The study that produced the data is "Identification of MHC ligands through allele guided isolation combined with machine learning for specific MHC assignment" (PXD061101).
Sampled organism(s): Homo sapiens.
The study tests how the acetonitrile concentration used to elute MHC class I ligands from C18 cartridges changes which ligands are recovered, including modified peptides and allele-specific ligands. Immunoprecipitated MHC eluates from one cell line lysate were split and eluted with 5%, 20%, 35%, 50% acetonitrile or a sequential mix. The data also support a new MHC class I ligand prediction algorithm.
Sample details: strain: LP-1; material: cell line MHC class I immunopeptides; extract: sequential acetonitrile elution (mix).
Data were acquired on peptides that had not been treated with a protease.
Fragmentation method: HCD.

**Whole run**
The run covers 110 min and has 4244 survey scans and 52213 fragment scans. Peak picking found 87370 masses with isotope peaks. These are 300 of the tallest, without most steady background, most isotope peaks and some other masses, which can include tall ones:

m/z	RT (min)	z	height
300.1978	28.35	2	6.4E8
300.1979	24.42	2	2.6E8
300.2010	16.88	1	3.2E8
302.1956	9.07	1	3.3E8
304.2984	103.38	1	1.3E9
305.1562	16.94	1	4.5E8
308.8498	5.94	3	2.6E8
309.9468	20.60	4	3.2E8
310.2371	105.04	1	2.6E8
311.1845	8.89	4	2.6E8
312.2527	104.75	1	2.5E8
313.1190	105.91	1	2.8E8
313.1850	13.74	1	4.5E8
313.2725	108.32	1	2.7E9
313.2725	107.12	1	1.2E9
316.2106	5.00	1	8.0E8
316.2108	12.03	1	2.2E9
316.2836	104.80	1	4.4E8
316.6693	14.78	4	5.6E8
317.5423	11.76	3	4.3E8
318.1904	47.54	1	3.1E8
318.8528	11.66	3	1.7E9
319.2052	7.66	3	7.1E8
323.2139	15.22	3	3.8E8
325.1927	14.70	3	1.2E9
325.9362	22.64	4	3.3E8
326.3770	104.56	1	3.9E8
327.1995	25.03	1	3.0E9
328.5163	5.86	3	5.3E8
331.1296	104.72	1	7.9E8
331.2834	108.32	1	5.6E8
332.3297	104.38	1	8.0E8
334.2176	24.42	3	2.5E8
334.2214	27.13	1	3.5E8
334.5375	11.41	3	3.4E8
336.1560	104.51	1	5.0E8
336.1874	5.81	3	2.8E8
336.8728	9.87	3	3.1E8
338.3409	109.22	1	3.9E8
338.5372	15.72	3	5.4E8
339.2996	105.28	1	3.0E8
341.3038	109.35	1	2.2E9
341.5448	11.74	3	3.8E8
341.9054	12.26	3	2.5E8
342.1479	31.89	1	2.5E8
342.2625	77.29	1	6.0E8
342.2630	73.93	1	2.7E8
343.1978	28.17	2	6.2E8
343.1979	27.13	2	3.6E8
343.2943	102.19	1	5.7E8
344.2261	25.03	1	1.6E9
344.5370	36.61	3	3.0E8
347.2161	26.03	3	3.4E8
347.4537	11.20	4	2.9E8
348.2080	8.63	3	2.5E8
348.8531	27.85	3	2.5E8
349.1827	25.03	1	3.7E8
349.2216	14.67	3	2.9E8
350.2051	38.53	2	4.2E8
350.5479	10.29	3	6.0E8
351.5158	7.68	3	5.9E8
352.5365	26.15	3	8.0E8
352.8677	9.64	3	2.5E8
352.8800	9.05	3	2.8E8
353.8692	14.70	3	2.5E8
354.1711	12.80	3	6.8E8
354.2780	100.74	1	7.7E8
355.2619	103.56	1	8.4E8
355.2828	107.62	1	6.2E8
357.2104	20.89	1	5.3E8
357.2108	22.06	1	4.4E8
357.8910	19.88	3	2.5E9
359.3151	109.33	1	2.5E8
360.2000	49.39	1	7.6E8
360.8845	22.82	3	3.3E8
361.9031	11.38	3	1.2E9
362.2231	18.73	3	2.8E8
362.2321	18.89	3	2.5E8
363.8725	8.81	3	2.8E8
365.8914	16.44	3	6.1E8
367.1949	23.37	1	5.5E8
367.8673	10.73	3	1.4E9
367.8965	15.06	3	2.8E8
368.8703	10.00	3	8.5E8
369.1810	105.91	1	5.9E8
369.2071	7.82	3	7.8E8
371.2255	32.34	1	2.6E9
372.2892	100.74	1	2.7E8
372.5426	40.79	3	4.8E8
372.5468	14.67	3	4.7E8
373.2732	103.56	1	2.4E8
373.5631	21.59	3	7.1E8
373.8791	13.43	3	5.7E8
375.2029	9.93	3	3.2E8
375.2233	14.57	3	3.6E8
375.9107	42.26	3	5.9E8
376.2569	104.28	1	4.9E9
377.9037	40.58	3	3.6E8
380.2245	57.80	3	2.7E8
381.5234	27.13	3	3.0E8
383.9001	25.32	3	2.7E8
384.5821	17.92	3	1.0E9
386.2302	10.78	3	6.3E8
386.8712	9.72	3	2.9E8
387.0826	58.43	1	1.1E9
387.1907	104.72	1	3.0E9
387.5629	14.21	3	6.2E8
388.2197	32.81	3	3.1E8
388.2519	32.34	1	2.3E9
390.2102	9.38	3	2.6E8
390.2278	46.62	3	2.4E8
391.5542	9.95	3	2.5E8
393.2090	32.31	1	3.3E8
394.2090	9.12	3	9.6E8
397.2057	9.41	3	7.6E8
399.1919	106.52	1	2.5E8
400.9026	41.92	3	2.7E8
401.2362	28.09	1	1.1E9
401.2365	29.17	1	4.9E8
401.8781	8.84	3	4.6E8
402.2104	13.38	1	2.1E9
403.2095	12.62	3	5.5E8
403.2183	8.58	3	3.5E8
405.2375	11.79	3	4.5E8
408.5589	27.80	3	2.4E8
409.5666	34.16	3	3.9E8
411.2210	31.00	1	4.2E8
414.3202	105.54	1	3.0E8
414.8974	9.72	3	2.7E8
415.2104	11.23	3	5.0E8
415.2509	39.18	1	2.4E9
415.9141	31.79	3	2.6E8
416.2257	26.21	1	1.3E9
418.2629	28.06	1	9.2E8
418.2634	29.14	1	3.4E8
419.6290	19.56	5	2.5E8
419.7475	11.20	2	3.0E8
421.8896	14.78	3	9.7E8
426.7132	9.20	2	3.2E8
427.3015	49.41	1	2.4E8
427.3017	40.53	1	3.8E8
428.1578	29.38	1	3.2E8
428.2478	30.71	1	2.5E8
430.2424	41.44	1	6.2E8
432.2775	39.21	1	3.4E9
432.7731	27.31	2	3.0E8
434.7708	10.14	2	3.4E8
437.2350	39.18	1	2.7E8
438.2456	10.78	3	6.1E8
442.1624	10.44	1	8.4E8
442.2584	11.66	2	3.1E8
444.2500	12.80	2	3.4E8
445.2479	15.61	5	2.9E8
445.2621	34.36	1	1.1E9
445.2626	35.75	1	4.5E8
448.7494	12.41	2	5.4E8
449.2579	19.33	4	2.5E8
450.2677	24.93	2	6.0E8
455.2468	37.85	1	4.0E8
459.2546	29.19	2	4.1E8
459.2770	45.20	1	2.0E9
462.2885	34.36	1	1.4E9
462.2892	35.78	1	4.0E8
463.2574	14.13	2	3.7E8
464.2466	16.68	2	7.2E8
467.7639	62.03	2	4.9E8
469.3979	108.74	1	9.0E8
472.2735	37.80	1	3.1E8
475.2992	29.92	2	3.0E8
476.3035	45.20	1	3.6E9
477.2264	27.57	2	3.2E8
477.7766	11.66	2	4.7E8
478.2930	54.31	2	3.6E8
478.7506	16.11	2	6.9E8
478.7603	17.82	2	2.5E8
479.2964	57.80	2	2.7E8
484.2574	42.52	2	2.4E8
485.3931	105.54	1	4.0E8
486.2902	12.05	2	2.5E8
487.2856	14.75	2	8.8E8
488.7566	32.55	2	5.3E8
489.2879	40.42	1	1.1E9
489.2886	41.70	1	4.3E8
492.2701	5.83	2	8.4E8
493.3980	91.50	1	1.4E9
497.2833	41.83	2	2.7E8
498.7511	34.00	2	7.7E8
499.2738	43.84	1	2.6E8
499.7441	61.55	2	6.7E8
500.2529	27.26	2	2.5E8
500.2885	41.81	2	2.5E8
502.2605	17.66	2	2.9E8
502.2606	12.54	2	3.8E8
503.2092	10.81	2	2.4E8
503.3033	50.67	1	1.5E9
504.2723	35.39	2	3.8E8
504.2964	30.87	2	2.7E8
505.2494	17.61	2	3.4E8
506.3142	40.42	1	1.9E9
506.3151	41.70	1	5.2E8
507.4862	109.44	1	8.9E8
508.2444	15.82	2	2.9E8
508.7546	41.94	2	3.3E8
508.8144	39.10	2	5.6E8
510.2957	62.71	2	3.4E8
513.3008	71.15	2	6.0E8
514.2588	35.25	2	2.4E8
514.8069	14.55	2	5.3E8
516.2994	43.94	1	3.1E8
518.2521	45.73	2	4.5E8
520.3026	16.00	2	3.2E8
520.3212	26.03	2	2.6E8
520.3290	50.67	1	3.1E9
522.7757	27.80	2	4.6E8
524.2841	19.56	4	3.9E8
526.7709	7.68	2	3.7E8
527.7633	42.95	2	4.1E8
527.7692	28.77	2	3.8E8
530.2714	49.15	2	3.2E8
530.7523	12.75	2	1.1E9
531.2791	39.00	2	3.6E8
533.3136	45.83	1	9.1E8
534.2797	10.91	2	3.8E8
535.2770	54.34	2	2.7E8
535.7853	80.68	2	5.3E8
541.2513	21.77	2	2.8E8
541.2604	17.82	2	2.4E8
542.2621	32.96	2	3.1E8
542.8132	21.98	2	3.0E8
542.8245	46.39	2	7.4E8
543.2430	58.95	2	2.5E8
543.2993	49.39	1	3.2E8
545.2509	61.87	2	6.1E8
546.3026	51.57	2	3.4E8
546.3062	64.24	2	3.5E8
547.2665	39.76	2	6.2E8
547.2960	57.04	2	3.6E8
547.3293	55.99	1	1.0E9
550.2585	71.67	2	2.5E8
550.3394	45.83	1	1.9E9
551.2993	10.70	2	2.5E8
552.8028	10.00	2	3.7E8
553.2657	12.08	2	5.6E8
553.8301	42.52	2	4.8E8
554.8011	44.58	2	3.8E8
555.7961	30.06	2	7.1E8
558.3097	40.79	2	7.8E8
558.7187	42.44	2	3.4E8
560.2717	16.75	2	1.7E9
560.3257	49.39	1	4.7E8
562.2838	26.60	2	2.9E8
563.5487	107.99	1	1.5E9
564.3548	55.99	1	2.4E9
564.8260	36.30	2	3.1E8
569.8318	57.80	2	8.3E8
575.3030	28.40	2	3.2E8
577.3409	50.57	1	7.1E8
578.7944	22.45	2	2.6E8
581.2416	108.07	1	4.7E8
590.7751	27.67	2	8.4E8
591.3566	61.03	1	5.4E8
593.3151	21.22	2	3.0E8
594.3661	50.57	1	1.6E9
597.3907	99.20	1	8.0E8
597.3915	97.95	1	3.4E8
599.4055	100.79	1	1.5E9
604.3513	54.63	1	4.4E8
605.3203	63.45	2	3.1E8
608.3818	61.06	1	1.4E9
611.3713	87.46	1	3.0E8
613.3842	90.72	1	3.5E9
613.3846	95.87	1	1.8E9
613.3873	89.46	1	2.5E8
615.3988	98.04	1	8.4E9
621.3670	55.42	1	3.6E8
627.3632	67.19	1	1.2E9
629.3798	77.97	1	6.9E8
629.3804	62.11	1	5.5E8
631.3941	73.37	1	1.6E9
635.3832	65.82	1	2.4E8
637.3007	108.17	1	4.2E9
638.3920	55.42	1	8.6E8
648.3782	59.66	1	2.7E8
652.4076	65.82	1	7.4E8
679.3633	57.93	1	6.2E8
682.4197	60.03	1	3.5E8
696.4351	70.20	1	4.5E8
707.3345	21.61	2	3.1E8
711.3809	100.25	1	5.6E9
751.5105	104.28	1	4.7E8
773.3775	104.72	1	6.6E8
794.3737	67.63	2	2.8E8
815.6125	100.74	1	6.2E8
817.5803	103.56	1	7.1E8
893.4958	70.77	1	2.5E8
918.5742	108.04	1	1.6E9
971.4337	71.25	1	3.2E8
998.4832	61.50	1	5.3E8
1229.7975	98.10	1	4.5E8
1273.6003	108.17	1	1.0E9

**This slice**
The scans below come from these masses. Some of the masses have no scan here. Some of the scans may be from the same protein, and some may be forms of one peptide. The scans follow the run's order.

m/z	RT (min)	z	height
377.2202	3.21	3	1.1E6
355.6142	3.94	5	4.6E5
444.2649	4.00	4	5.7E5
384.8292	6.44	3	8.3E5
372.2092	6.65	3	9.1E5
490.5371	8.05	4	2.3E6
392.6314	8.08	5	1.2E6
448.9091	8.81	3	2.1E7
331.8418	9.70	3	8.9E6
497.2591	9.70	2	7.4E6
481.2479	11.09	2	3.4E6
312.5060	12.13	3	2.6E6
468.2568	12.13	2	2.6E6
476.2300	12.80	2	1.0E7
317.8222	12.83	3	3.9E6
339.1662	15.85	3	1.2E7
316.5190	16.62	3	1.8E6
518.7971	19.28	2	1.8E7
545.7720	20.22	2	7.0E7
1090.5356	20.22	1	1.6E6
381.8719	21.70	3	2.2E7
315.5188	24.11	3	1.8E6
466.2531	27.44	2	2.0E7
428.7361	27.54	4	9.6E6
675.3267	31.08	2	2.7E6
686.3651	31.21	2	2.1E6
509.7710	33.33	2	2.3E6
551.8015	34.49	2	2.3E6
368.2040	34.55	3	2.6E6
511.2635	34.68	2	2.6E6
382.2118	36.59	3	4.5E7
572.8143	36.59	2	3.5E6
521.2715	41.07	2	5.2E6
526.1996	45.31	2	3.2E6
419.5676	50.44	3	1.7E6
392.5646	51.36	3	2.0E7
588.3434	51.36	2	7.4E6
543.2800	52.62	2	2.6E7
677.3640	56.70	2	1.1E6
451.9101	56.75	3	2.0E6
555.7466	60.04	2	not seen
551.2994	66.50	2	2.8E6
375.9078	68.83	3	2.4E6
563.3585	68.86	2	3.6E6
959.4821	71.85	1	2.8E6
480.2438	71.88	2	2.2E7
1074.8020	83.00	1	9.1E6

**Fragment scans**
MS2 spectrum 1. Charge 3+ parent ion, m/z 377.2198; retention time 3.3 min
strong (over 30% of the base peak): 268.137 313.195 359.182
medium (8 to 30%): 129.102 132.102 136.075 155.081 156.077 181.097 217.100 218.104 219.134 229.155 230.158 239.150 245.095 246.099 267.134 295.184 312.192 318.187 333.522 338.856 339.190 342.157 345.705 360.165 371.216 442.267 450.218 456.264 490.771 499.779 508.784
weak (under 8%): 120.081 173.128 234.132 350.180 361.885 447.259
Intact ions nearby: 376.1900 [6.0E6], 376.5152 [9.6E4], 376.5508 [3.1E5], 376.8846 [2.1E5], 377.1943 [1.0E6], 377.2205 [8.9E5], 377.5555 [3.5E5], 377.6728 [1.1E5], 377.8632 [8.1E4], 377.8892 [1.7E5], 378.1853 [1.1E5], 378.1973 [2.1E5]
First choice: VRFKKDHSL
Conf.: 0.90
Not ruled out: n/a
Protein: Probable E3 ubiquitin-protein ligase IRF2BPL (IRF2BPL, Q9H1B7)
What each peak is:
b2-NH3++	120.081
y1	132.102
y2	219.134
b2-NH3	239.150
parent-H2O+++	371.216
b7-H2O++	447.259
b7++	456.264
b8-H2O++	490.771
b8++	499.779

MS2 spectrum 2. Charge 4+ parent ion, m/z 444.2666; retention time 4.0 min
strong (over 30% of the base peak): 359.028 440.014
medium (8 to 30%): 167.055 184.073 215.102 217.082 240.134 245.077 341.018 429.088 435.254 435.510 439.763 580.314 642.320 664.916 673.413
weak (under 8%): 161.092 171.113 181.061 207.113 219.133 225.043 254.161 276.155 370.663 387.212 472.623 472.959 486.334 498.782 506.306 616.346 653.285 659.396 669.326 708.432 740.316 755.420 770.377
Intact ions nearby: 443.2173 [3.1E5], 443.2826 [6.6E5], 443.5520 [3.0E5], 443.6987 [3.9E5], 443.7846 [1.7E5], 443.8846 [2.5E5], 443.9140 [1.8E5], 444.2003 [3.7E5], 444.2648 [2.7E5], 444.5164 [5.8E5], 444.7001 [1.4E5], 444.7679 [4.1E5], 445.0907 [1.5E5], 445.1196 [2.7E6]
First choice: EKTSGSNVKIVKVKKE
Conf.: 0.90
Not ruled out: n/a
Protein: ATP synthase F(1) complex subunit epsilon, mitochondrial (ATP5F1E, P56381)
What each peak is:
b4-NH3++	215.102
b2-H2O	240.134
y2	276.155
parent-H2O++++	439.763
parent-NH3++++	440.014
y13+++	472.623
y13+++ 13C	472.959
y8++	486.334
y14+++	506.306
y12++	664.916
y13++	708.432

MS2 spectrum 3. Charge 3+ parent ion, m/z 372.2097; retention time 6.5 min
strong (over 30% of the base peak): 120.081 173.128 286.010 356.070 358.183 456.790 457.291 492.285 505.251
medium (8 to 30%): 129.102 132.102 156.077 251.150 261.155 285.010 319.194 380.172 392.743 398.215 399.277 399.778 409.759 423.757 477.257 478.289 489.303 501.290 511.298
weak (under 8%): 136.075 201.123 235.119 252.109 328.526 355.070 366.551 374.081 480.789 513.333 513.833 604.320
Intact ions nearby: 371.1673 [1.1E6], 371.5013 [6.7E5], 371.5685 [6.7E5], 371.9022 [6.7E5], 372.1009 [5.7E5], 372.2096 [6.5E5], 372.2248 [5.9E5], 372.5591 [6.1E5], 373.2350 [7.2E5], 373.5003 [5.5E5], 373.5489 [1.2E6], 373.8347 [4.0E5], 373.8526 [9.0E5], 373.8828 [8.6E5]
First choice: RSNFVLHNK
Conf.: 0.99
Not ruled out: n/a
Protein: Zinc finger protein 460 (ZNF460, Q14592)
What each peak is:
immonium F	120.081
y1-H2O	129.102
y2	261.155
b3	358.183
y3	398.215
a4	477.257
b4	505.251
y4	511.298
b5	604.320

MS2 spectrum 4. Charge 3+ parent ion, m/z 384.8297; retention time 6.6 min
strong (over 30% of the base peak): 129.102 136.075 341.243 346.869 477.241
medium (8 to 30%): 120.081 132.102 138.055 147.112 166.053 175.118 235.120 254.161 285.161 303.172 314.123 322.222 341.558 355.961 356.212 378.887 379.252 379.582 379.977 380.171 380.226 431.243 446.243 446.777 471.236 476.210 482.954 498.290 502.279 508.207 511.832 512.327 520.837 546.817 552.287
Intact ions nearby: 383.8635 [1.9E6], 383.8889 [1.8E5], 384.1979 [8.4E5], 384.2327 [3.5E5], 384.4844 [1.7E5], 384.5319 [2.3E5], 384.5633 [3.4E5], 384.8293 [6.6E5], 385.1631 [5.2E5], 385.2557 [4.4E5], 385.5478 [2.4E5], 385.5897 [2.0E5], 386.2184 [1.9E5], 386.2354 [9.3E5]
First choice: unassigned

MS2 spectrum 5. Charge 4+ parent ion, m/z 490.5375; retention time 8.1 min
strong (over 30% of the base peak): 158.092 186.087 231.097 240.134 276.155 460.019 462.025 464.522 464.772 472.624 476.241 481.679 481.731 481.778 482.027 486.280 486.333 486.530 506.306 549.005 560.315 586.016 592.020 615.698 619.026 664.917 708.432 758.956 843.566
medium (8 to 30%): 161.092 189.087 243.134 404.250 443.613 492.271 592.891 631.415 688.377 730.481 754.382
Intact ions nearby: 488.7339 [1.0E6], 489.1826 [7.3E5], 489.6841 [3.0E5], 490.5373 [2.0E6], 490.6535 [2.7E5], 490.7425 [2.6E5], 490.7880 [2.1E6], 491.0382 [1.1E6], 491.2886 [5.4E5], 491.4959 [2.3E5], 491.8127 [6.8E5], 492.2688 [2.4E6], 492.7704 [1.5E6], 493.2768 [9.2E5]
Relative to scan 2, this peptide measures about 185.08 Da heavier. The peaks in common include scan 2's y2, y8++, y12++, y13++, y13+++ and y14+++.
First choice: NAEKTSGSNVKIVKVKKE
Conf.: 0.99
Not ruled out: n/a
Protein: ATP synthase F(1) complex subunit epsilon, mitochondrial (ATP5F1E, P56381)
What each peak is:
a2	158.092
int(TS-CO)	161.092
b2	186.087
int(TS)	189.087
y2	276.155
y3	404.250
y12+++	443.613
y17++++	462.025
y13+++	472.624
b14+++	486.280
y8++	486.333
y14+++	506.306
y15+++	549.005
y16+++	592.020
y10++	592.891
y17+++	615.698
y5	631.415
y12++	664.917
y13++	708.432
y6	730.481
y14++	758.956
y7	843.566

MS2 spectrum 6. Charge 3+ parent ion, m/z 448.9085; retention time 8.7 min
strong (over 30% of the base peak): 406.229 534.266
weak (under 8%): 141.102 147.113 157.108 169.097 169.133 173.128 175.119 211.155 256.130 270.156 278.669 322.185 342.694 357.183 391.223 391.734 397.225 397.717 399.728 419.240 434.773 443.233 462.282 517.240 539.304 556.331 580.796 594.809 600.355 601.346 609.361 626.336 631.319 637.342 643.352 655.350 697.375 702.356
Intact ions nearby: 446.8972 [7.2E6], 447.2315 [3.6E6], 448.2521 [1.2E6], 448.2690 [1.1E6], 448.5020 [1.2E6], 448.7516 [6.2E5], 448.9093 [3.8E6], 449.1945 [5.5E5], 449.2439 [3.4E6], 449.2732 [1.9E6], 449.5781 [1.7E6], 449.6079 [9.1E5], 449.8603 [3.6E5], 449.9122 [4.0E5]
First choice: RVYDPASPQRR
Conf.: 0.99
Not ruled out: n/a
Protein: WD repeat-containing protein 74 (WDR74, Q6RFH5)
What each peak is:
int(PA-CO)	141.102
y1-H2O	157.108
int(PA)	169.097
y1	175.119
int(PAS)	256.130
y4-NH3++	270.156
y4++	278.669
y5++	322.185
y7-H2O++	397.225
y7-NH3++	397.717
y7++	406.229
b3	419.240
parent-NH3+++	443.233
b4-NH3	517.240
b4	534.266
y4-NH3	539.304
y4	556.331
y10++	594.809
y5-NH3	626.336
b5	631.319
int(PASPQR)	637.342
y6-NH3	697.375
b6	702.356

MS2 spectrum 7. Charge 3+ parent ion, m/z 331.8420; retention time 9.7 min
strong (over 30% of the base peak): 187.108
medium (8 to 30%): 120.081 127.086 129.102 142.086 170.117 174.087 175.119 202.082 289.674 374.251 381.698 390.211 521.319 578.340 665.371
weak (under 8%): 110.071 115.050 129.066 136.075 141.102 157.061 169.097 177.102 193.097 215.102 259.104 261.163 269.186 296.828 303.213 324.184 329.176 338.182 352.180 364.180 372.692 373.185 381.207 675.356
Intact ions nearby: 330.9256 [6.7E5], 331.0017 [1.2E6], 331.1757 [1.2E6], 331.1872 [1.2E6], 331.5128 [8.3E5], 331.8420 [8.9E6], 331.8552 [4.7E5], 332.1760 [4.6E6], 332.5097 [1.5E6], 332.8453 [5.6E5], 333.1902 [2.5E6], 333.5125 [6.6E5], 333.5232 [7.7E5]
First choice: DVNSGFAKR
Conf.: 0.99
Not ruled out: n/a
Protein: Kinesin-like protein KIF18A (KIF18A, Q8NI77)
What each peak is:
immonium F	120.081
int(NS-CO)	174.087
y1	175.119
a2	187.108
int(NS)	202.082
b2	215.102
int(NSG)	259.104
y4++	261.163
y5++	289.674
y2	303.213
y6-H2O++	324.184
y3	374.251
y7-H2O++	381.207
y7-NH3++	381.698
y7++	390.211
y4	521.319
y5	578.340
y6	665.371

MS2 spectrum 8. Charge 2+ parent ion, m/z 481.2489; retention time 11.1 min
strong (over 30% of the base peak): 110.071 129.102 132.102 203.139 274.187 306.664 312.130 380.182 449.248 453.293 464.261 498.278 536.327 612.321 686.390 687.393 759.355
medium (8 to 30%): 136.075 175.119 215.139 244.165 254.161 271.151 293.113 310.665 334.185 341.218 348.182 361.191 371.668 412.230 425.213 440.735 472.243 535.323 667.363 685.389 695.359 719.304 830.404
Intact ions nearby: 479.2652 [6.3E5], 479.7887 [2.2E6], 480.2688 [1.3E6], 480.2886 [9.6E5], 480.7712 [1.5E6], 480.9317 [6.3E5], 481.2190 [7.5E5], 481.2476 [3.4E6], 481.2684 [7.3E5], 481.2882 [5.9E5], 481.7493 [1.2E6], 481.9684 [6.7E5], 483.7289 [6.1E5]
First choice: NRVQNM[+15.9949]AL
Conf.: 0.90
Not ruled out: n/a
Protein: Translocon-associated protein subunit delta (SSR4, P51571)
What each peak is:
y1	132.102
y2	203.139
b2	271.151
b5++	306.664
b6-NH3++	371.668
b6++	380.182
parent-CH4SO++	449.248
parent-H2O++	472.243
b4	498.278
b5	612.321
b6-CH4SO	695.359
b6	759.355

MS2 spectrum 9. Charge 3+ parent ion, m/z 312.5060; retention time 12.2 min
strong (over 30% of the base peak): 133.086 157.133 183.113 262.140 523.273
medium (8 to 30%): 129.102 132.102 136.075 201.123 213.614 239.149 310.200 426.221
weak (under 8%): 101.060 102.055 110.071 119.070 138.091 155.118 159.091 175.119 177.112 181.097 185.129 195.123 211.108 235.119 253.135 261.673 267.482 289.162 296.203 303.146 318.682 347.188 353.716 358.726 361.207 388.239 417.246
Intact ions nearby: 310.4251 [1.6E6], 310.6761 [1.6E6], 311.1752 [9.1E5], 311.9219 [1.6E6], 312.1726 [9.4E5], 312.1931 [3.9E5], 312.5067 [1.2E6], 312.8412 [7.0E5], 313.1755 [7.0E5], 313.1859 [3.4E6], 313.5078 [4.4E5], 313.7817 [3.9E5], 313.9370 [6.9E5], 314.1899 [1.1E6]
First choice: EVAIPHNR
Conf.: 0.99
Not ruled out: n/a
Protein: Kinesin-like protein KIF18A (KIF18A, Q8NI77)
What each peak is:
a1	102.055
immonium H	110.071
int(AI-CO)	157.133
y1	175.119
int(AI)	185.129
a2	201.123
b2-H2O	211.108
y3++	213.614
int(PH)	235.119
y4++	262.140
y2	289.162
y5++	318.682
y3	426.221
y4	523.273

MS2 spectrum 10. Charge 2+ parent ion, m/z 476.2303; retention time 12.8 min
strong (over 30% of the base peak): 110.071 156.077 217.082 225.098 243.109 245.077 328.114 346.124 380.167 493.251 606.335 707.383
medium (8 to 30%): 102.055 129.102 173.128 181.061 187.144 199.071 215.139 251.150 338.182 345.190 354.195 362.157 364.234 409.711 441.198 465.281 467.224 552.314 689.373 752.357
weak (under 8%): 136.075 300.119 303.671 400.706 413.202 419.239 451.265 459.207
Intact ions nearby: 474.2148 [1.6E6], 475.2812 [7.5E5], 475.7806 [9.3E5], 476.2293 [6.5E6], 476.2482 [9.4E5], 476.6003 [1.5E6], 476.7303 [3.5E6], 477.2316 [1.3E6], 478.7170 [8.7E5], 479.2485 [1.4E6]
First choice: DETLIHSH
Conf.: 0.99
Not ruled out: n/a
Protein: CTD nuclear envelope phosphatase 1 (CTDNEP1, O95476)
What each peak is:
immonium E	102.055
immonium H	110.071
y1	156.077
int(TL-CO)	187.144
int(TL)	215.139
a2	217.082
y2-H2O	225.098
y2	243.109
b2	245.077
int(IH)	251.150
y5++	303.671
b3-H2O	328.114
int(IHS)	338.182
y6-H2O++	345.190
b3	346.124
y6++	354.195
y3-H2O	362.157
int(LIH)	364.234
y3	380.167
y7-H2O++	409.711
b4-H2O	441.198
int(LIHS)	451.265
b4	459.207
int(TLIH)	465.281
parent-H2O++	467.224
y4	493.251
y5	606.335
y6-H2O	689.373
y6	707.383

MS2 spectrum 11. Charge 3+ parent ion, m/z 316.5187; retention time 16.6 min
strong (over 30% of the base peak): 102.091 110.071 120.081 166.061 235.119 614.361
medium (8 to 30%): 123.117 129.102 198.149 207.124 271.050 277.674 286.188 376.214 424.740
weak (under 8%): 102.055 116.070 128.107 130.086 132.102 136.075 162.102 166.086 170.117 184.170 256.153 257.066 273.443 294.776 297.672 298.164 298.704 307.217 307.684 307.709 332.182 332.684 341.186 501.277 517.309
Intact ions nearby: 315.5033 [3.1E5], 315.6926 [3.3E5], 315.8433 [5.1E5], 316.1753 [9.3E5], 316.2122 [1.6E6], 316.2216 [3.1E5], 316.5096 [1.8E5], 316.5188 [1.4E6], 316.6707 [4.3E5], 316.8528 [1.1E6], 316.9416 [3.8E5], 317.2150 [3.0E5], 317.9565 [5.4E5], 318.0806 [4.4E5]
First choice: VPHPTRAGL
Conf.: 0.99
Not ruled out: n/a
Protein: Tsukushi (TSKU, Q8WUA8)
What each peak is:
immonium H	110.071
y1	132.102
y6++	307.684
y7++	376.214
y8++	424.740
y5	517.309
y6	614.361

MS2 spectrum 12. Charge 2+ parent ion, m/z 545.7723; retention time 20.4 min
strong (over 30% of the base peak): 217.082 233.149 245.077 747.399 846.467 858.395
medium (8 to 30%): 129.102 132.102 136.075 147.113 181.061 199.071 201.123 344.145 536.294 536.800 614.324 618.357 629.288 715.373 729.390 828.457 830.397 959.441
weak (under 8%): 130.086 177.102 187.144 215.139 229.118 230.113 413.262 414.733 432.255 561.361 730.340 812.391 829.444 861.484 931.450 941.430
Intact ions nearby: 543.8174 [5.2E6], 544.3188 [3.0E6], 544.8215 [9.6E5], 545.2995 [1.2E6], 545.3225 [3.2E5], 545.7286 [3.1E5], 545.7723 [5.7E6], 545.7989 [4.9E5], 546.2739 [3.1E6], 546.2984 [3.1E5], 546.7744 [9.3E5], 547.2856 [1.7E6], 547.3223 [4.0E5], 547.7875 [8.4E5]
First choice: DEVERTQTL
Conf.: 0.99
Not ruled out: n/a
Protein: Kinesin-like protein KIF15 (KIF15, Q9NS87)
What each peak is:
y1	132.102
int(EV-CO)	201.123
y2-H2O	215.139
a2	217.082
int(EV)	229.118
int(TQ)	230.113
y2	233.149
b2	245.077
b3	344.145
y7-H2O++	414.733
y5	618.357
b5	629.288
y6-H2O	729.390
b6	730.340
y6	747.399
y7-H2O	828.457
y7-NH3	829.444
a7	830.397
y7	846.467
b7	858.395
a8	931.450
b8-H2O	941.430
b8	959.441

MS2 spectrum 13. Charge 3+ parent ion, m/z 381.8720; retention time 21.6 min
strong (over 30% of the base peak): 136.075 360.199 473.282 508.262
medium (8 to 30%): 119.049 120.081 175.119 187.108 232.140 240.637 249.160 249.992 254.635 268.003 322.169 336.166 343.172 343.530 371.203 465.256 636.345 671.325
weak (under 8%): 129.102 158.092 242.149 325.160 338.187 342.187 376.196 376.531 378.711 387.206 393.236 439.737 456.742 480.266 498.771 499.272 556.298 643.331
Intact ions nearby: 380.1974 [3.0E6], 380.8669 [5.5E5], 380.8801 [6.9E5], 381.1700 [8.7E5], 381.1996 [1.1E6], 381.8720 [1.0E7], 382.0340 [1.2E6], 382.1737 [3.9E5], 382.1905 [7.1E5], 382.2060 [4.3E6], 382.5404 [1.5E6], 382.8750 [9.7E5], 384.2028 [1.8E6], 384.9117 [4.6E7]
First choice: DVRHYLQGR
Conf.: 0.99
Not ruled out: n/a
Protein: Plectin (PLEC, Q15149)
What each peak is:
immonium Y	136.075
y1-NH3	158.092
y1	175.119
a2	187.108
y2	232.140
int(LQ)	242.149
b4++	254.635
b5++	336.166
y3-H2O	342.187
y3-NH3	343.172
y8+++	343.530
y3	360.199
b3	371.203
parent-NH3+++	376.196
parent-NH3+++ 13C	376.531
y6++	387.206
int(VRH)	393.236
b7++	456.742
y7++	465.256
y4	473.282
a4	480.266
b4	508.262
int(VRHY)	556.298
y5	636.345
a5	643.331
b5	671.325

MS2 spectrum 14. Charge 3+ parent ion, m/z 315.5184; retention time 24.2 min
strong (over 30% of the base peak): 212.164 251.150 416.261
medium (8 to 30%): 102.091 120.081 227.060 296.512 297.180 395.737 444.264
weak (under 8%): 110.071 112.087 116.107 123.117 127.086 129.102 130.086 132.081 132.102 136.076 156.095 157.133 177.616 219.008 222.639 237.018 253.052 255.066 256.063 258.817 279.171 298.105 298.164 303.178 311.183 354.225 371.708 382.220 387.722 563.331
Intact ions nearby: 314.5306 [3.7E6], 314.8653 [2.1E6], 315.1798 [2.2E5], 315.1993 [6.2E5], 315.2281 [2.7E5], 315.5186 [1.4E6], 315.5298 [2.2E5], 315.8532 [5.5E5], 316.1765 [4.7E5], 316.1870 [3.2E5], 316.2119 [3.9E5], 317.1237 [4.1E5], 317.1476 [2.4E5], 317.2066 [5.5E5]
First choice: GPRAFGRAL
Conf.: 0.99
Not ruled out: n/a
Protein: Protein PRRC2B (PRRC2B, Q5JSZ5)
What each peak is:
immonium R-NH3	112.087
immonium F	120.081
a2	127.086
y1	132.102
b3++	156.095
y8+++	296.512
b3	311.183
a4	354.225
b7++	371.708
b4	382.220
y7++	395.737
y4	416.261
y8++	444.264
y5	563.331

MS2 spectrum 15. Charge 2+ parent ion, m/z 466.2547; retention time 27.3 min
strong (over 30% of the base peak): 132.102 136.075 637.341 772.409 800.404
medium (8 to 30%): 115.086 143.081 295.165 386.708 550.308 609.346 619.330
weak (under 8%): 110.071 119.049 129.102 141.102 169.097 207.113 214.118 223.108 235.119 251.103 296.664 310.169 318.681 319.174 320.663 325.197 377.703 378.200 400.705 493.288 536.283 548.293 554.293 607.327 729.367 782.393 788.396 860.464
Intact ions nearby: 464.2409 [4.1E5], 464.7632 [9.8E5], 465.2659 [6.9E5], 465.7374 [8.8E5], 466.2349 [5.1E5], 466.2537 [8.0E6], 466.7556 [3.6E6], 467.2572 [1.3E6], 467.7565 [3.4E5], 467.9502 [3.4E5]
First choice: APRPAGSYL
Conf.: 0.99
Not ruled out: n/a
Protein: MHC class II transactivator (CIITA, P33076)
What each peak is:
y1	132.102
immonium Y	136.075
a2	141.102
b2	169.097
int(SY-CO)	223.108
int(SY)	251.103
y2	295.165
b7-H2O++	310.169
b7++	319.174
b3	325.197
b8++	400.705
b5	493.288
b6	550.308
a7	609.346
b7-H2O	619.330
b7	637.341
a8	772.409
b8-H2O	782.393
b8	800.404
y8	860.464

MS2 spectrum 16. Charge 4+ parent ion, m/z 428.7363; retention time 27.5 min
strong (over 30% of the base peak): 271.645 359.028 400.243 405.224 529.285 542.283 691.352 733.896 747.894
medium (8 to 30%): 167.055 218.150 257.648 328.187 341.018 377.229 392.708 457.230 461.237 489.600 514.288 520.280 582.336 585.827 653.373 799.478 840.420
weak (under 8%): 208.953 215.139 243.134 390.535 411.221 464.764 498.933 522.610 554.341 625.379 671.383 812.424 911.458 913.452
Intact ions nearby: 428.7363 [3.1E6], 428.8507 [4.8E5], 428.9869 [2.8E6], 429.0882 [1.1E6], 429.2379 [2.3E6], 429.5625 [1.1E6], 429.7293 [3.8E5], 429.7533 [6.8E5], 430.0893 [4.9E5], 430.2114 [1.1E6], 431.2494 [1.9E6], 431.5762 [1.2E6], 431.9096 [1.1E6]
First choice: RTFHIEEPRTGGLAK
Conf.: 0.99
Not ruled out: n/a
Protein: GPI-anchor transamidase component PIGT (PIGT, Q969N2)
What each peak is:
int(IE-CO)	215.139
y2	218.150
int(IE)	243.134
b4++	271.645
b5++	328.187
a3	377.229
b6++	392.708
y8++	400.243
b3	405.224
b7++	457.230
b12+++	461.237
y9++	464.764
b13+++	498.933
a4	514.288
y10-H2O++	520.280
b14+++	522.610
y10++	529.285
b4	542.283
int(PRTGGL)	582.336
y11++	585.827
b12++	691.352
b13++	747.894
y8	799.478
b7	913.452

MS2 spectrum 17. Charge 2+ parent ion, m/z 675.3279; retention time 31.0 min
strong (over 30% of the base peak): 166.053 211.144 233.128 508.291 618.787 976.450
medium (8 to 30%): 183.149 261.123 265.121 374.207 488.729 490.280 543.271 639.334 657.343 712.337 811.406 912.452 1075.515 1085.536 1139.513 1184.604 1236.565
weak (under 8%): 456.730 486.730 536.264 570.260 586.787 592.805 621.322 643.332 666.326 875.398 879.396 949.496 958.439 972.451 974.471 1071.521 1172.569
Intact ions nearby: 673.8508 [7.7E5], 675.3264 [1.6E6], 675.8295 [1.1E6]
First choice: IPYPGRTNADVM[+15.9949]
Conf.: 0.99
Not ruled out: n/a
Protein: Tyrosine-protein kinase Lyn (LYN, P07948)
What each peak is:
y1	166.053
a2	183.149
b2	211.144
int(PY-CO)	233.128
int(PY)	261.123
y2	265.121
b3	374.207
y9-CH4SO++	456.730
y9++	488.729
b10++	543.271
y10++	570.260
y11-CH4SO++	586.787
b11++	592.805
y11++	618.787
parent-CH4SO++	643.332
parent-H2O++	666.326
y8	879.396
y9-CH4SO	912.452
y9-H2O	958.439
y9	976.450
y10-CH4SO	1075.515
b10	1085.536
y10	1139.513
y11-CH4SO	1172.569
b11	1184.604
y11	1236.565

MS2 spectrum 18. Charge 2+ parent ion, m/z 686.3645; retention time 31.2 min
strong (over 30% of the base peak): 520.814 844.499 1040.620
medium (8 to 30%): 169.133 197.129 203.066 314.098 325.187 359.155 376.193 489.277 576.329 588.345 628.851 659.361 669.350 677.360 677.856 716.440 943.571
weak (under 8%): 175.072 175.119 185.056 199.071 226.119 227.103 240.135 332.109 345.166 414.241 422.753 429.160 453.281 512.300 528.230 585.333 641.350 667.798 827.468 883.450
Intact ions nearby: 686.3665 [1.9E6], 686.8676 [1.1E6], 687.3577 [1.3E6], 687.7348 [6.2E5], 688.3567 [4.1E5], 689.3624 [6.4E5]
First choice: DSEPVQKVLSNR
Conf.: 0.99
Not ruled out: n/a
Protein: Ras GTPase-activating protein-binding protein 1 (G3BP1, Q13283)
What each peak is:
int(PV-CO)	169.133
a2	175.072
y1	175.119
b2-H2O	185.056
int(PV)	197.129
b2	203.066
int(EP)	227.103
b3-H2O	314.098
int(PVQ)	325.187
b3	332.109
y3	376.193
y7-NH3++	414.241
y7++	422.753
b4	429.160
int(PVQK)	453.281
y4	489.277
y9-NH3++	512.300
y9++	520.814
b5	528.230
y10-H2O++	576.329
y10++	585.333
y5	588.345
y11++	628.851
parent-H2O++	677.360
parent-NH3++	677.856
y6	716.440
y7-NH3	827.468
y7	844.499
b8	883.450
y8	943.571
y9	1040.620

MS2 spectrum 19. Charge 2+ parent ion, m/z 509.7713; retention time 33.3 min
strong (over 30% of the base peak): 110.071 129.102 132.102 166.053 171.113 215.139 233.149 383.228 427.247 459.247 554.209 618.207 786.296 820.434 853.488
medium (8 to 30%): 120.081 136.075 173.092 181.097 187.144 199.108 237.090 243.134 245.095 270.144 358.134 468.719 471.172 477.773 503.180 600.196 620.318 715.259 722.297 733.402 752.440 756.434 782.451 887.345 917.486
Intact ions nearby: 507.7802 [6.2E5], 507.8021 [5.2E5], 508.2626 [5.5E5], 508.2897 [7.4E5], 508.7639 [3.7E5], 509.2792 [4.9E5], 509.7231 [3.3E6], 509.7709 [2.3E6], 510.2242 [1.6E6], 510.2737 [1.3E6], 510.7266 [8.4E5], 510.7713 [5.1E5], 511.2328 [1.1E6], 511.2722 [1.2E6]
First choice: TPSIRNLAM[+15.9949]
Conf.: 0.99
Not ruled out: n/a
Protein: E3 ubiquitin-protein ligase SIAH2 (SIAH2, O43255)
What each peak is:
y1	166.053
a2	171.113
y2-CH4SO	173.092
b2-H2O	181.097
b2	199.108
y2	237.090
b8++	427.247
y8++	459.247
parent-CH4SO++	477.773
y5	620.318
y6	733.402
y7-CH4SO	756.434
b7	782.451
y7	820.434
b8	853.488
y8	917.486
Likely also present: M[+15.9949]PEEDPATL [z=2] - y1 132.102, y2 233.149, b2 245.095, b4 503.180, b5 618.207, b6 715.259, b7 786.296, b8 887.345

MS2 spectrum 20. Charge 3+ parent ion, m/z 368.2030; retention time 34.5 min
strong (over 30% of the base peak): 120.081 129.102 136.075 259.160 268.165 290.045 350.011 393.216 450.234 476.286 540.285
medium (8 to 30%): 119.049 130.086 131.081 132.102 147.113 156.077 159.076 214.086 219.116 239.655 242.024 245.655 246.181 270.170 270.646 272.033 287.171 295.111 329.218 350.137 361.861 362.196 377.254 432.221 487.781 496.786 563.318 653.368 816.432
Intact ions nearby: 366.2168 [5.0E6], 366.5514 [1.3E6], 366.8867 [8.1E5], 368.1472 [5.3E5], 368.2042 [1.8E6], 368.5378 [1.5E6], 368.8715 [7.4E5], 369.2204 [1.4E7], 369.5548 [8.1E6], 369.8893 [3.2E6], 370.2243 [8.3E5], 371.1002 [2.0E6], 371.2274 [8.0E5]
First choice: GTKYIFM[+15.9949]VK
Conf.: 0.99
Not ruled out: n/a
Protein: E3 ubiquitin-protein ligase Midline-1 (MID1, O15344)
What each peak is:
immonium F	120.081
y1-H2O	129.102
y1-NH3	130.086
a2	131.081
immonium Y	136.075
y1	147.113
b2	159.076
y2	246.181
y4++	270.646
b3	287.171
int(FM[+15.9949])	295.111
y3-CH4SO	329.218
parent-H2O+++	362.196
y3	393.216
b4-H2O	432.221
b4	450.234
y4-CH4SO	476.286
y4	540.285
b5	563.318
y5	653.368
y6	816.432

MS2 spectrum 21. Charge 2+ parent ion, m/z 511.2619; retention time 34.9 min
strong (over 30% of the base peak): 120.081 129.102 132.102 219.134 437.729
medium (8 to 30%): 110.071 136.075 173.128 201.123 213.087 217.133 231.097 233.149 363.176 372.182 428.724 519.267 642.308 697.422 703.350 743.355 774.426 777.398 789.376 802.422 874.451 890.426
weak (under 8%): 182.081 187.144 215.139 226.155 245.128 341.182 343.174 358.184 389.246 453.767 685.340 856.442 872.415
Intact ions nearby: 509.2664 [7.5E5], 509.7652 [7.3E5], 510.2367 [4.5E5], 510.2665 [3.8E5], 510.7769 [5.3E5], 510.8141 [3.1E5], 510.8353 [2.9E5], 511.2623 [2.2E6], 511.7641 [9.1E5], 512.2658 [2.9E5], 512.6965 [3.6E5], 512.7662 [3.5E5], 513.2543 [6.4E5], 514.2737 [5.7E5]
First choice: FPDKTEATI
Conf.: 0.95
Not ruled out: n/a
Protein: Ras-related protein Rab-33A (RAB33A, Q14088)
What each peak is:
immonium F	120.081
y1	132.102
int(PD)	213.087
y2-H2O	215.139
a2	217.133
int(TE)	231.097
y2	233.149
b2	245.128
int(PDK)	341.182
y8-H2O++	428.724
y8++	437.729
int(PDKTEA)	642.308
y7	777.398
b7	789.376
y8-H2O	856.442
b8-H2O	872.415
y8	874.451
b8	890.426

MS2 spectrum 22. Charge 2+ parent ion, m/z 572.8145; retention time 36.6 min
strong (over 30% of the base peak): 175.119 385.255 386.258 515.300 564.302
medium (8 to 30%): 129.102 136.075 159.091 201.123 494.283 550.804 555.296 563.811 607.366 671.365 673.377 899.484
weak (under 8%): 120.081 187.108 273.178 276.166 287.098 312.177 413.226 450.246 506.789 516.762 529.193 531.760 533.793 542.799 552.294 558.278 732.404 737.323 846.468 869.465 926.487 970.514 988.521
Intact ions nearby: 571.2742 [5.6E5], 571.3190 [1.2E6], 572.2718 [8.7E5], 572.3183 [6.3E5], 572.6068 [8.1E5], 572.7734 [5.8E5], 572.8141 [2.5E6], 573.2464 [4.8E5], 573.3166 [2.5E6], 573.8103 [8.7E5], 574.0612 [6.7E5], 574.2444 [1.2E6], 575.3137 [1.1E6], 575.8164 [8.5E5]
First choice: DLSRFIHTR
Conf.: 0.99
Not ruled out: n/a
Protein: Serine/threonine-protein kinase ULK3 (ULK3, Q6PHR2)
What each peak is:
immonium F	120.081
y1	175.119
a2	201.123
y2	276.166
y3	413.226
y7-NH3++	450.246
y8-NH3++	506.789
y8++	515.300
parent-H2O++	563.811
parent-NH3++	564.302
y5	673.377
b6	732.404
b7	869.465
y7-NH3	899.484
b8	970.514

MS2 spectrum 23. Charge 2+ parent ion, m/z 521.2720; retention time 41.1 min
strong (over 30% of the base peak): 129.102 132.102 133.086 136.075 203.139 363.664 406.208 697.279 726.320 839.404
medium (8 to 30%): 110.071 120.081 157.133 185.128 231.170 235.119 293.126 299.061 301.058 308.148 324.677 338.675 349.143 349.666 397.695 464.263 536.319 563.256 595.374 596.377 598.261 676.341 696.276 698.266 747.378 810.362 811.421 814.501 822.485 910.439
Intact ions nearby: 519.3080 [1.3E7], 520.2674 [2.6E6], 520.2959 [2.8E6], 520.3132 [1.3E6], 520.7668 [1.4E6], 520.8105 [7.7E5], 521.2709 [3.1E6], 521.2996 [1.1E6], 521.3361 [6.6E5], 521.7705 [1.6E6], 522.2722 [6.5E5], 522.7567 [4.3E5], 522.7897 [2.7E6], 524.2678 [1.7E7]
First choice: YPAHEQIAL
Conf.: 0.65
Not ruled out: FHPSEQLAL [0.20]
The fragments do not clearly separate these candidates.
Protein: Endoplasmic reticulum aminopeptidase 2 (ERAP2, Q6P179), if the peptide is right
What each peak is for the leading candidate:
immonium H	110.071
y1	132.102
immonium Y	136.075
y2-H2O	185.128
y2	203.139
b6++	363.664
int(PAHEQ)	563.256
b5	598.261
int(PAHEQI)	676.341
b6	726.320
b7	839.404
b8	910.439

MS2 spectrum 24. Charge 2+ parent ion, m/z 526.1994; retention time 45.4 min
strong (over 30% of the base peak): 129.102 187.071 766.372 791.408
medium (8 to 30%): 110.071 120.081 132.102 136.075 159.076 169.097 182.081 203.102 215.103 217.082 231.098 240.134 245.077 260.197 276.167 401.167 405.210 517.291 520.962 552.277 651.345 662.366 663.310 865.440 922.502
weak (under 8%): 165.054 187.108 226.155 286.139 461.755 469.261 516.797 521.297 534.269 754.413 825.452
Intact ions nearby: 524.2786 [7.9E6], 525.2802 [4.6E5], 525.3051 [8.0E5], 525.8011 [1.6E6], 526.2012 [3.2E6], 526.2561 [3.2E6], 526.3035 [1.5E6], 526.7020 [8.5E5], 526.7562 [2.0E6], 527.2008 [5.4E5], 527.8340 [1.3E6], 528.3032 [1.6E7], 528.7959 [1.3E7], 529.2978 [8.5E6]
First choice: DELDSYM[+15.9949]Y
Conf.: 0.30
Not ruled out: n/a
Protein: Diphthine--ammonia ligase (DPH6, Q7L8W6), if the peptide is right
What each peak is:
immonium Y	136.075
y1	182.081
a2	217.082
b2	245.077

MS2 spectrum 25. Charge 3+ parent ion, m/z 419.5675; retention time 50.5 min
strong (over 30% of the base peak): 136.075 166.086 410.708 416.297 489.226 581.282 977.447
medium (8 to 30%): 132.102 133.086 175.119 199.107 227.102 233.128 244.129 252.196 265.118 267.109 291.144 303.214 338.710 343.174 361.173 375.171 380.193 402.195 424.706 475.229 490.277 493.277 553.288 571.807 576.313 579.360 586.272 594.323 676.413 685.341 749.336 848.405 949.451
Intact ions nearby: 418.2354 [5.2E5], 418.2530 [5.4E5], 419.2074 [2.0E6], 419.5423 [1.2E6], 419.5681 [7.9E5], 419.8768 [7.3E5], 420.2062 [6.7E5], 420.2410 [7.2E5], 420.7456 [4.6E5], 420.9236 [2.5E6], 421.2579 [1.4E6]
First choice: FRYNPYLKR
Conf.: 0.99
Not ruled out: n/a
Protein: Nibrin (NBN, O60934)
What each peak is:
immonium Y	136.075
y1	175.119
b4++	291.144
y2	303.214
y5++	338.710
y3	416.297
a4	553.288
y4	579.360
b4	581.282
y5	676.413
Likely also present: YEHRYVELF [z=3] - y1 166.086, b4 586.272, b5 749.336, b6 848.405, b7 977.447

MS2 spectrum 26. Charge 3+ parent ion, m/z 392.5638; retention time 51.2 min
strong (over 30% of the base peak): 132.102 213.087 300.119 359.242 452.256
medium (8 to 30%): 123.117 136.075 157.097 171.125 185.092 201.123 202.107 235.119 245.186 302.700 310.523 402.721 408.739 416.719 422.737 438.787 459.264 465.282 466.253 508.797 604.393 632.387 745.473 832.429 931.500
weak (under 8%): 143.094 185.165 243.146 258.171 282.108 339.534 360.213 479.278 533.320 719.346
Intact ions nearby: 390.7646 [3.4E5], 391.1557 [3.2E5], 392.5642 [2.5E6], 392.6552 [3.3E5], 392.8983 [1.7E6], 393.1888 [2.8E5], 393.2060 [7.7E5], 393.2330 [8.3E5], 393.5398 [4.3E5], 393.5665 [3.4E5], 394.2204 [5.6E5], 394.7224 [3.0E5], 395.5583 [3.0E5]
First choice: SPDPHKGLVLL
Conf.: 0.99
Not ruled out: n/a
Protein: Coronin-7 (CORO7, P57737)
What each peak is:
y1	132.102
a2	157.097
b2	185.092
int(PD)	213.087
int(PH)	235.119
y2	245.186
b3-H2O	282.108
b3	300.119
b8++	416.719
y8++	438.787
b9++	466.253
int(PHKGL)	533.320
int(PHKGLV)	632.387
b7	719.346
b8	832.429
b9	931.500

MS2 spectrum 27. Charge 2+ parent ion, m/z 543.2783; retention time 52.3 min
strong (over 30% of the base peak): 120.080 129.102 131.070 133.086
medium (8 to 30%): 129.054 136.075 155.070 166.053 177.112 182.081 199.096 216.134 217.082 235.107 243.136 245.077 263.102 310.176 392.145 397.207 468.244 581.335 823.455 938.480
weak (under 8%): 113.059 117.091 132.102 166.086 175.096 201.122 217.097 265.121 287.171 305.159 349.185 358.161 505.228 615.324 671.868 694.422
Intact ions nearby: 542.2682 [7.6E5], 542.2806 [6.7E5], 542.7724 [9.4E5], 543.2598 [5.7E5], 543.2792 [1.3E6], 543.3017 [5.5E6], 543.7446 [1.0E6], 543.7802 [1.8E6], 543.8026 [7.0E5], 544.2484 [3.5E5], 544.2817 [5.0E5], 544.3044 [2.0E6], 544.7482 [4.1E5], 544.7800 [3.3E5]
First choice: FDELLASKY
Conf.: 0.99
Not ruled out: n/a
Protein: Regulator of G-protein signaling 2 (RGS2, P41220)
What each peak is:
immonium F	120.080
immonium Y	136.075
y1	182.081
int(SK)	216.134
int(DE-CO)	217.082
a2	235.107
int(EL)	243.136
int(DE)	245.077
b2	263.102
int(ASK)	287.171
y2	310.176
int(DEL)	358.161
b3	392.145
y3	397.207
y4	468.244
b4	505.228
y7	823.455
y8	938.480

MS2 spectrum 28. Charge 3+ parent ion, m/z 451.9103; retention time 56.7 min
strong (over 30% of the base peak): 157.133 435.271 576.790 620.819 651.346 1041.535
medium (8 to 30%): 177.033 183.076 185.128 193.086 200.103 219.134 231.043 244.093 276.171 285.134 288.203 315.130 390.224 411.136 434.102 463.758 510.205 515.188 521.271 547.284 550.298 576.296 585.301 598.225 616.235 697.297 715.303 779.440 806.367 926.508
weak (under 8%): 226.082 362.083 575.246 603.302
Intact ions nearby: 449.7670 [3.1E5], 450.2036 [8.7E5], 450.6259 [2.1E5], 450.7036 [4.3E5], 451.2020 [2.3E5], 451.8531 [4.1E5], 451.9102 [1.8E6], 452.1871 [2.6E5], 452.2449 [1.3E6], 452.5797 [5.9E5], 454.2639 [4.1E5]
First choice: IAQDFKTDLRF
Conf.: 0.99
Not ruled out: n/a
Protein: Histone H3.1 (H3C1, P68431) (or a close relative)
What each peak is:
a2	157.133
b2	185.128
int(AQ)	200.103
int(QD)	244.093
int(FK)	276.171
int(AQD)	315.130
y6++	390.224
y3	435.271
y7++	463.758
y8++	521.271
y4	550.298
y9-H2O++	576.296
y9-NH3++	576.790
y9++	585.301
y10++	620.819
y5	651.346
y6	779.440
y7	926.508
y8	1041.535

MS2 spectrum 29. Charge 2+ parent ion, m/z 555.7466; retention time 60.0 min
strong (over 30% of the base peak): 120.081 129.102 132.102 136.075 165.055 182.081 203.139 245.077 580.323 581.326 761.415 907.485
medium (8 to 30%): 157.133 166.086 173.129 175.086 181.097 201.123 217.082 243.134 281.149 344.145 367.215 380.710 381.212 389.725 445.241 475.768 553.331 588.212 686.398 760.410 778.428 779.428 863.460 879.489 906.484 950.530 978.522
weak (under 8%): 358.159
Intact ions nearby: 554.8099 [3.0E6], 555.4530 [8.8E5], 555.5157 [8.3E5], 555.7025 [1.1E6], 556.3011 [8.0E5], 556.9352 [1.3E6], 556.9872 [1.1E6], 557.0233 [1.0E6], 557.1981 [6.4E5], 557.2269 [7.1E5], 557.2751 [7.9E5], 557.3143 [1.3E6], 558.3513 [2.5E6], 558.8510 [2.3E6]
First choice: DEVDEIEVY
Conf.: 0.98
Not ruled out: n/a
Protein: Cleavage and polyadenylation specificity factor subunit 1 (CPSF1, Q10570)
What each peak is:
immonium Y	136.075
y1	182.081
a2	217.082
b2	245.077
y2	281.149
b3	344.145
int(DEI)	358.159
b5	588.212

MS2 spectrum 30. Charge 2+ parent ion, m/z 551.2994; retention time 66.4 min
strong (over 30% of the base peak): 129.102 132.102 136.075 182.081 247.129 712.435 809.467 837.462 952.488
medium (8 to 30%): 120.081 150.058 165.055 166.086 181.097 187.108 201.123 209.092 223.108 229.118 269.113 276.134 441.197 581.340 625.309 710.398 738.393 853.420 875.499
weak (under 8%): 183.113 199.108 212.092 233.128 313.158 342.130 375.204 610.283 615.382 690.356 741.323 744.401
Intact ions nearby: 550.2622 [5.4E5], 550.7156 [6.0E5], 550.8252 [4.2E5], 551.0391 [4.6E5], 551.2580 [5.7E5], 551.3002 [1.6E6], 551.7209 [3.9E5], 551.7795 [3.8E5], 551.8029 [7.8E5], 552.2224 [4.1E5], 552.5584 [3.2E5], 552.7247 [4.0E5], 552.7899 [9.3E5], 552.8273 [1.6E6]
First choice: EPYPRLVDL
Conf.: 0.98
Not ruled out: n/a
Protein: Frizzled-3 (FZD3, Q9NPG1)
What each peak is:
y1	132.102
immonium Y	136.075
a2	199.108
b2-H2O	209.092
y2-H2O	229.118
y2	247.129
b5-H2O++	313.158
int(PRLVD)	581.340
y5	615.382
b5-H2O	625.309
y6	712.435
b6-H2O	738.393
b7-H2O	837.462
y7	875.499
b8-H2O	952.488

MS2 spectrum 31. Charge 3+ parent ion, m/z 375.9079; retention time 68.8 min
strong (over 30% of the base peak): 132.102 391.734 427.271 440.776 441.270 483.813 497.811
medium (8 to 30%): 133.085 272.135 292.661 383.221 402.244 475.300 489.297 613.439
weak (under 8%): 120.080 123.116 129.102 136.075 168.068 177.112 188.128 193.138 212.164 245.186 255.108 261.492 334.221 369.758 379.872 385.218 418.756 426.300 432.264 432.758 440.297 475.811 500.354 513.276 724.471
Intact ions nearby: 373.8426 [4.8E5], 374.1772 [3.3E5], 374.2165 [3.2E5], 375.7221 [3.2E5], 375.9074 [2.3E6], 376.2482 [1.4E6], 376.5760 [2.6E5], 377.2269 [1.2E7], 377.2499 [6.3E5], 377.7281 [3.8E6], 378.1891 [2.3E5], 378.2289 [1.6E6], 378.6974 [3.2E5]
First choice: DRLQLRVLL
Conf.: 0.99
Not ruled out: n/a
Protein: T-cell leukemia/lymphoma protein 1A (TCL1A, P56279)
What each peak is:
y1	132.102
y2	245.186
b2-NH3	255.108
b2	272.135
b6-NH3++	383.221
b3	385.218
b6++	391.734
b7-H2O++	432.264
b7-NH3++	432.758
b7++	441.270
b8-NH3++	489.297
b8++	497.811
y4	500.354
b4	513.276
y5	613.439
y6-NH3	724.471

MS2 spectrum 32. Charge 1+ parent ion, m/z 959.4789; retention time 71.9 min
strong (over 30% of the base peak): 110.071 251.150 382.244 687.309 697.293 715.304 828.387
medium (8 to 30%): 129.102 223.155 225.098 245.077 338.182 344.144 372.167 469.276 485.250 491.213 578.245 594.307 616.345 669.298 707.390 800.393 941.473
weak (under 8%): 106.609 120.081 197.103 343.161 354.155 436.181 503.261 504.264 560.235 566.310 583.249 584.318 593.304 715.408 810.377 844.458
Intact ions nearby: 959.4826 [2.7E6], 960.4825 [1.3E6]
First choice: DEVFSHIL
Conf.: 0.99
Not ruled out: n/a
Protein: MHC class II transactivator (CIITA, P33076)
What each peak is:
immonium H	110.071
immonium F	120.081
int(SH-CO)	197.103
int(HI-CO)	223.155
int(SH)	225.098
b2	245.077
int(HI)	251.150
int(SHI)	338.182
b3	344.144
int(FSH-H2O)	354.155
int(FSH)	372.167
y3	382.244
y4	469.276
int(FSHI)	485.250
b4	491.213
b5-H2O	560.235
b5	578.245
y5	616.345
a6	687.309
b6-H2O	697.293
b6	715.304
y6	715.408
a7	800.393
b7-H2O	810.377
b7	828.387
y7	844.458
parent-H2O	941.473

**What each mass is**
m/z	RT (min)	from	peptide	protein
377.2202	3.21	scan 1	VRFKKDHSL	IRF2BPL
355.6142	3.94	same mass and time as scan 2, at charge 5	EKTSGSNVKIVKVKKE	ATP5F1E
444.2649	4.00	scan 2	EKTSGSNVKIVKVKKE	ATP5F1E
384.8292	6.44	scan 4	unknown	-
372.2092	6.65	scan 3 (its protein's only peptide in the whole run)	RSNFVLHNK	ZNF460 (rests on one peptide)
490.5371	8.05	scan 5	NAEKTSGSNVKIVKVKKE	ATP5F1E
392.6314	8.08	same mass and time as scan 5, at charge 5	NAEKTSGSNVKIVKVKKE	ATP5F1E
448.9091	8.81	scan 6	RVYDPASPQRR	WDR74
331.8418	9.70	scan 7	DVNSGFAKR	KIF18A
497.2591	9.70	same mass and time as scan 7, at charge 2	DVNSGFAKR	KIF18A
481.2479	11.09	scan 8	NRVQNM[+15.9949]AL	SSR4
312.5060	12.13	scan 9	EVAIPHNR	KIF18A
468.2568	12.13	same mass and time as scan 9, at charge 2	EVAIPHNR	KIF18A
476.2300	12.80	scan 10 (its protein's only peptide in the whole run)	DETLIHSH	CTDNEP1 (rests on one peptide)
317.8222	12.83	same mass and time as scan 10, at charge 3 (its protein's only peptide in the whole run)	DETLIHSH	CTDNEP1 (rests on one peptide)
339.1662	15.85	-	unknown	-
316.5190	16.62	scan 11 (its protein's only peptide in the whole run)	VPHPTRAGL	TSKU (rests on one peptide)
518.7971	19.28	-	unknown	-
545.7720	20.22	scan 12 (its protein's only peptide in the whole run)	DEVERTQTL	KIF15 (rests on one peptide)
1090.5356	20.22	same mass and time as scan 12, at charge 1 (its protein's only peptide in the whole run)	DEVERTQTL	KIF15 (rests on one peptide)
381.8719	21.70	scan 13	DVRHYLQGR	PLEC
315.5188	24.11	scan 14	GPRAFGRAL	PRRC2B
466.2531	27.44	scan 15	APRPAGSYL	CIITA
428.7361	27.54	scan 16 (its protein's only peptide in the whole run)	RTFHIEEPRTGGLAK	PIGT (rests on one peptide)
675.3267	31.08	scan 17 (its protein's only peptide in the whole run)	IPYPGRTNADVM[+15.9949]	LYN (rests on one peptide)
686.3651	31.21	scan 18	DSEPVQKVLSNR	G3BP1
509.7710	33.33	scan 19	TPSIRNLAM[+15.9949]	SIAH2
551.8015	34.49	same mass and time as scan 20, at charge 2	GTKYIFM[+15.9949]VK	MID1
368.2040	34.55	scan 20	GTKYIFM[+15.9949]VK	MID1
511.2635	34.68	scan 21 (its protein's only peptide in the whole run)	FPDKTEATI	RAB33A (rests on one peptide)
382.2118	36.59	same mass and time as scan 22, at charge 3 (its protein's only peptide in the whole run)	DLSRFIHTR	ULK3 (rests on one peptide)
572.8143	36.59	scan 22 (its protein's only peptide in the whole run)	DLSRFIHTR	ULK3 (rests on one peptide)
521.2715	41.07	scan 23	YPAHEQIAL (uncertain)	ERAP2, if the peptide is right
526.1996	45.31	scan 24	DELDSYM[+15.9949]Y (only a guess)	DPH6, if the peptide is right
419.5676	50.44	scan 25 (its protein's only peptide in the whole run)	FRYNPYLKR	NBN (rests on one peptide)
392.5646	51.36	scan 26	SPDPHKGLVLL	CORO7
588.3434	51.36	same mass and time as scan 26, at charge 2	SPDPHKGLVLL	CORO7
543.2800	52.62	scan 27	FDELLASKY	RGS2
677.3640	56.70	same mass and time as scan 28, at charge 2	IAQDFKTDLRF	H3C1 (or a close relative)
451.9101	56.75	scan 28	IAQDFKTDLRF	H3C1 (or a close relative)
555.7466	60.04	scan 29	DEVDEIEVY	CPSF1
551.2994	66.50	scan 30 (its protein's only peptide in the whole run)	EPYPRLVDL	FZD3 (rests on one peptide)
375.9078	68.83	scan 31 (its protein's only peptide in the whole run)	DRLQLRVLL	TCL1A (rests on one peptide)
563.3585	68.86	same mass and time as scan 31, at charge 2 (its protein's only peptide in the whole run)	DRLQLRVLL	TCL1A (rests on one peptide)
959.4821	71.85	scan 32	DEVFSHIL	CIITA
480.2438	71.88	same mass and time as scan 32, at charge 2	DEVFSHIL	CIITA
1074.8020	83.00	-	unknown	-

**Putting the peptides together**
- Scans 2 and 5: 2 peptides of ATP synthase F(1) complex subunit epsilon, mitochondrial (ATP5F1E, P56381). These scans cover residues 34-51 of its 51 residues.
- Scans 7 and 9: 2 peptides of Kinesin-like protein KIF18A (KIF18A, Q8NI77). These scans cover residues 750-757 and 845-853 of its 898 residues.
- Scans 15 and 32: 2 peptides of MHC class II transactivator (CIITA, P33076). These scans cover residues 5-13 and 481-488 of its 1130 residues.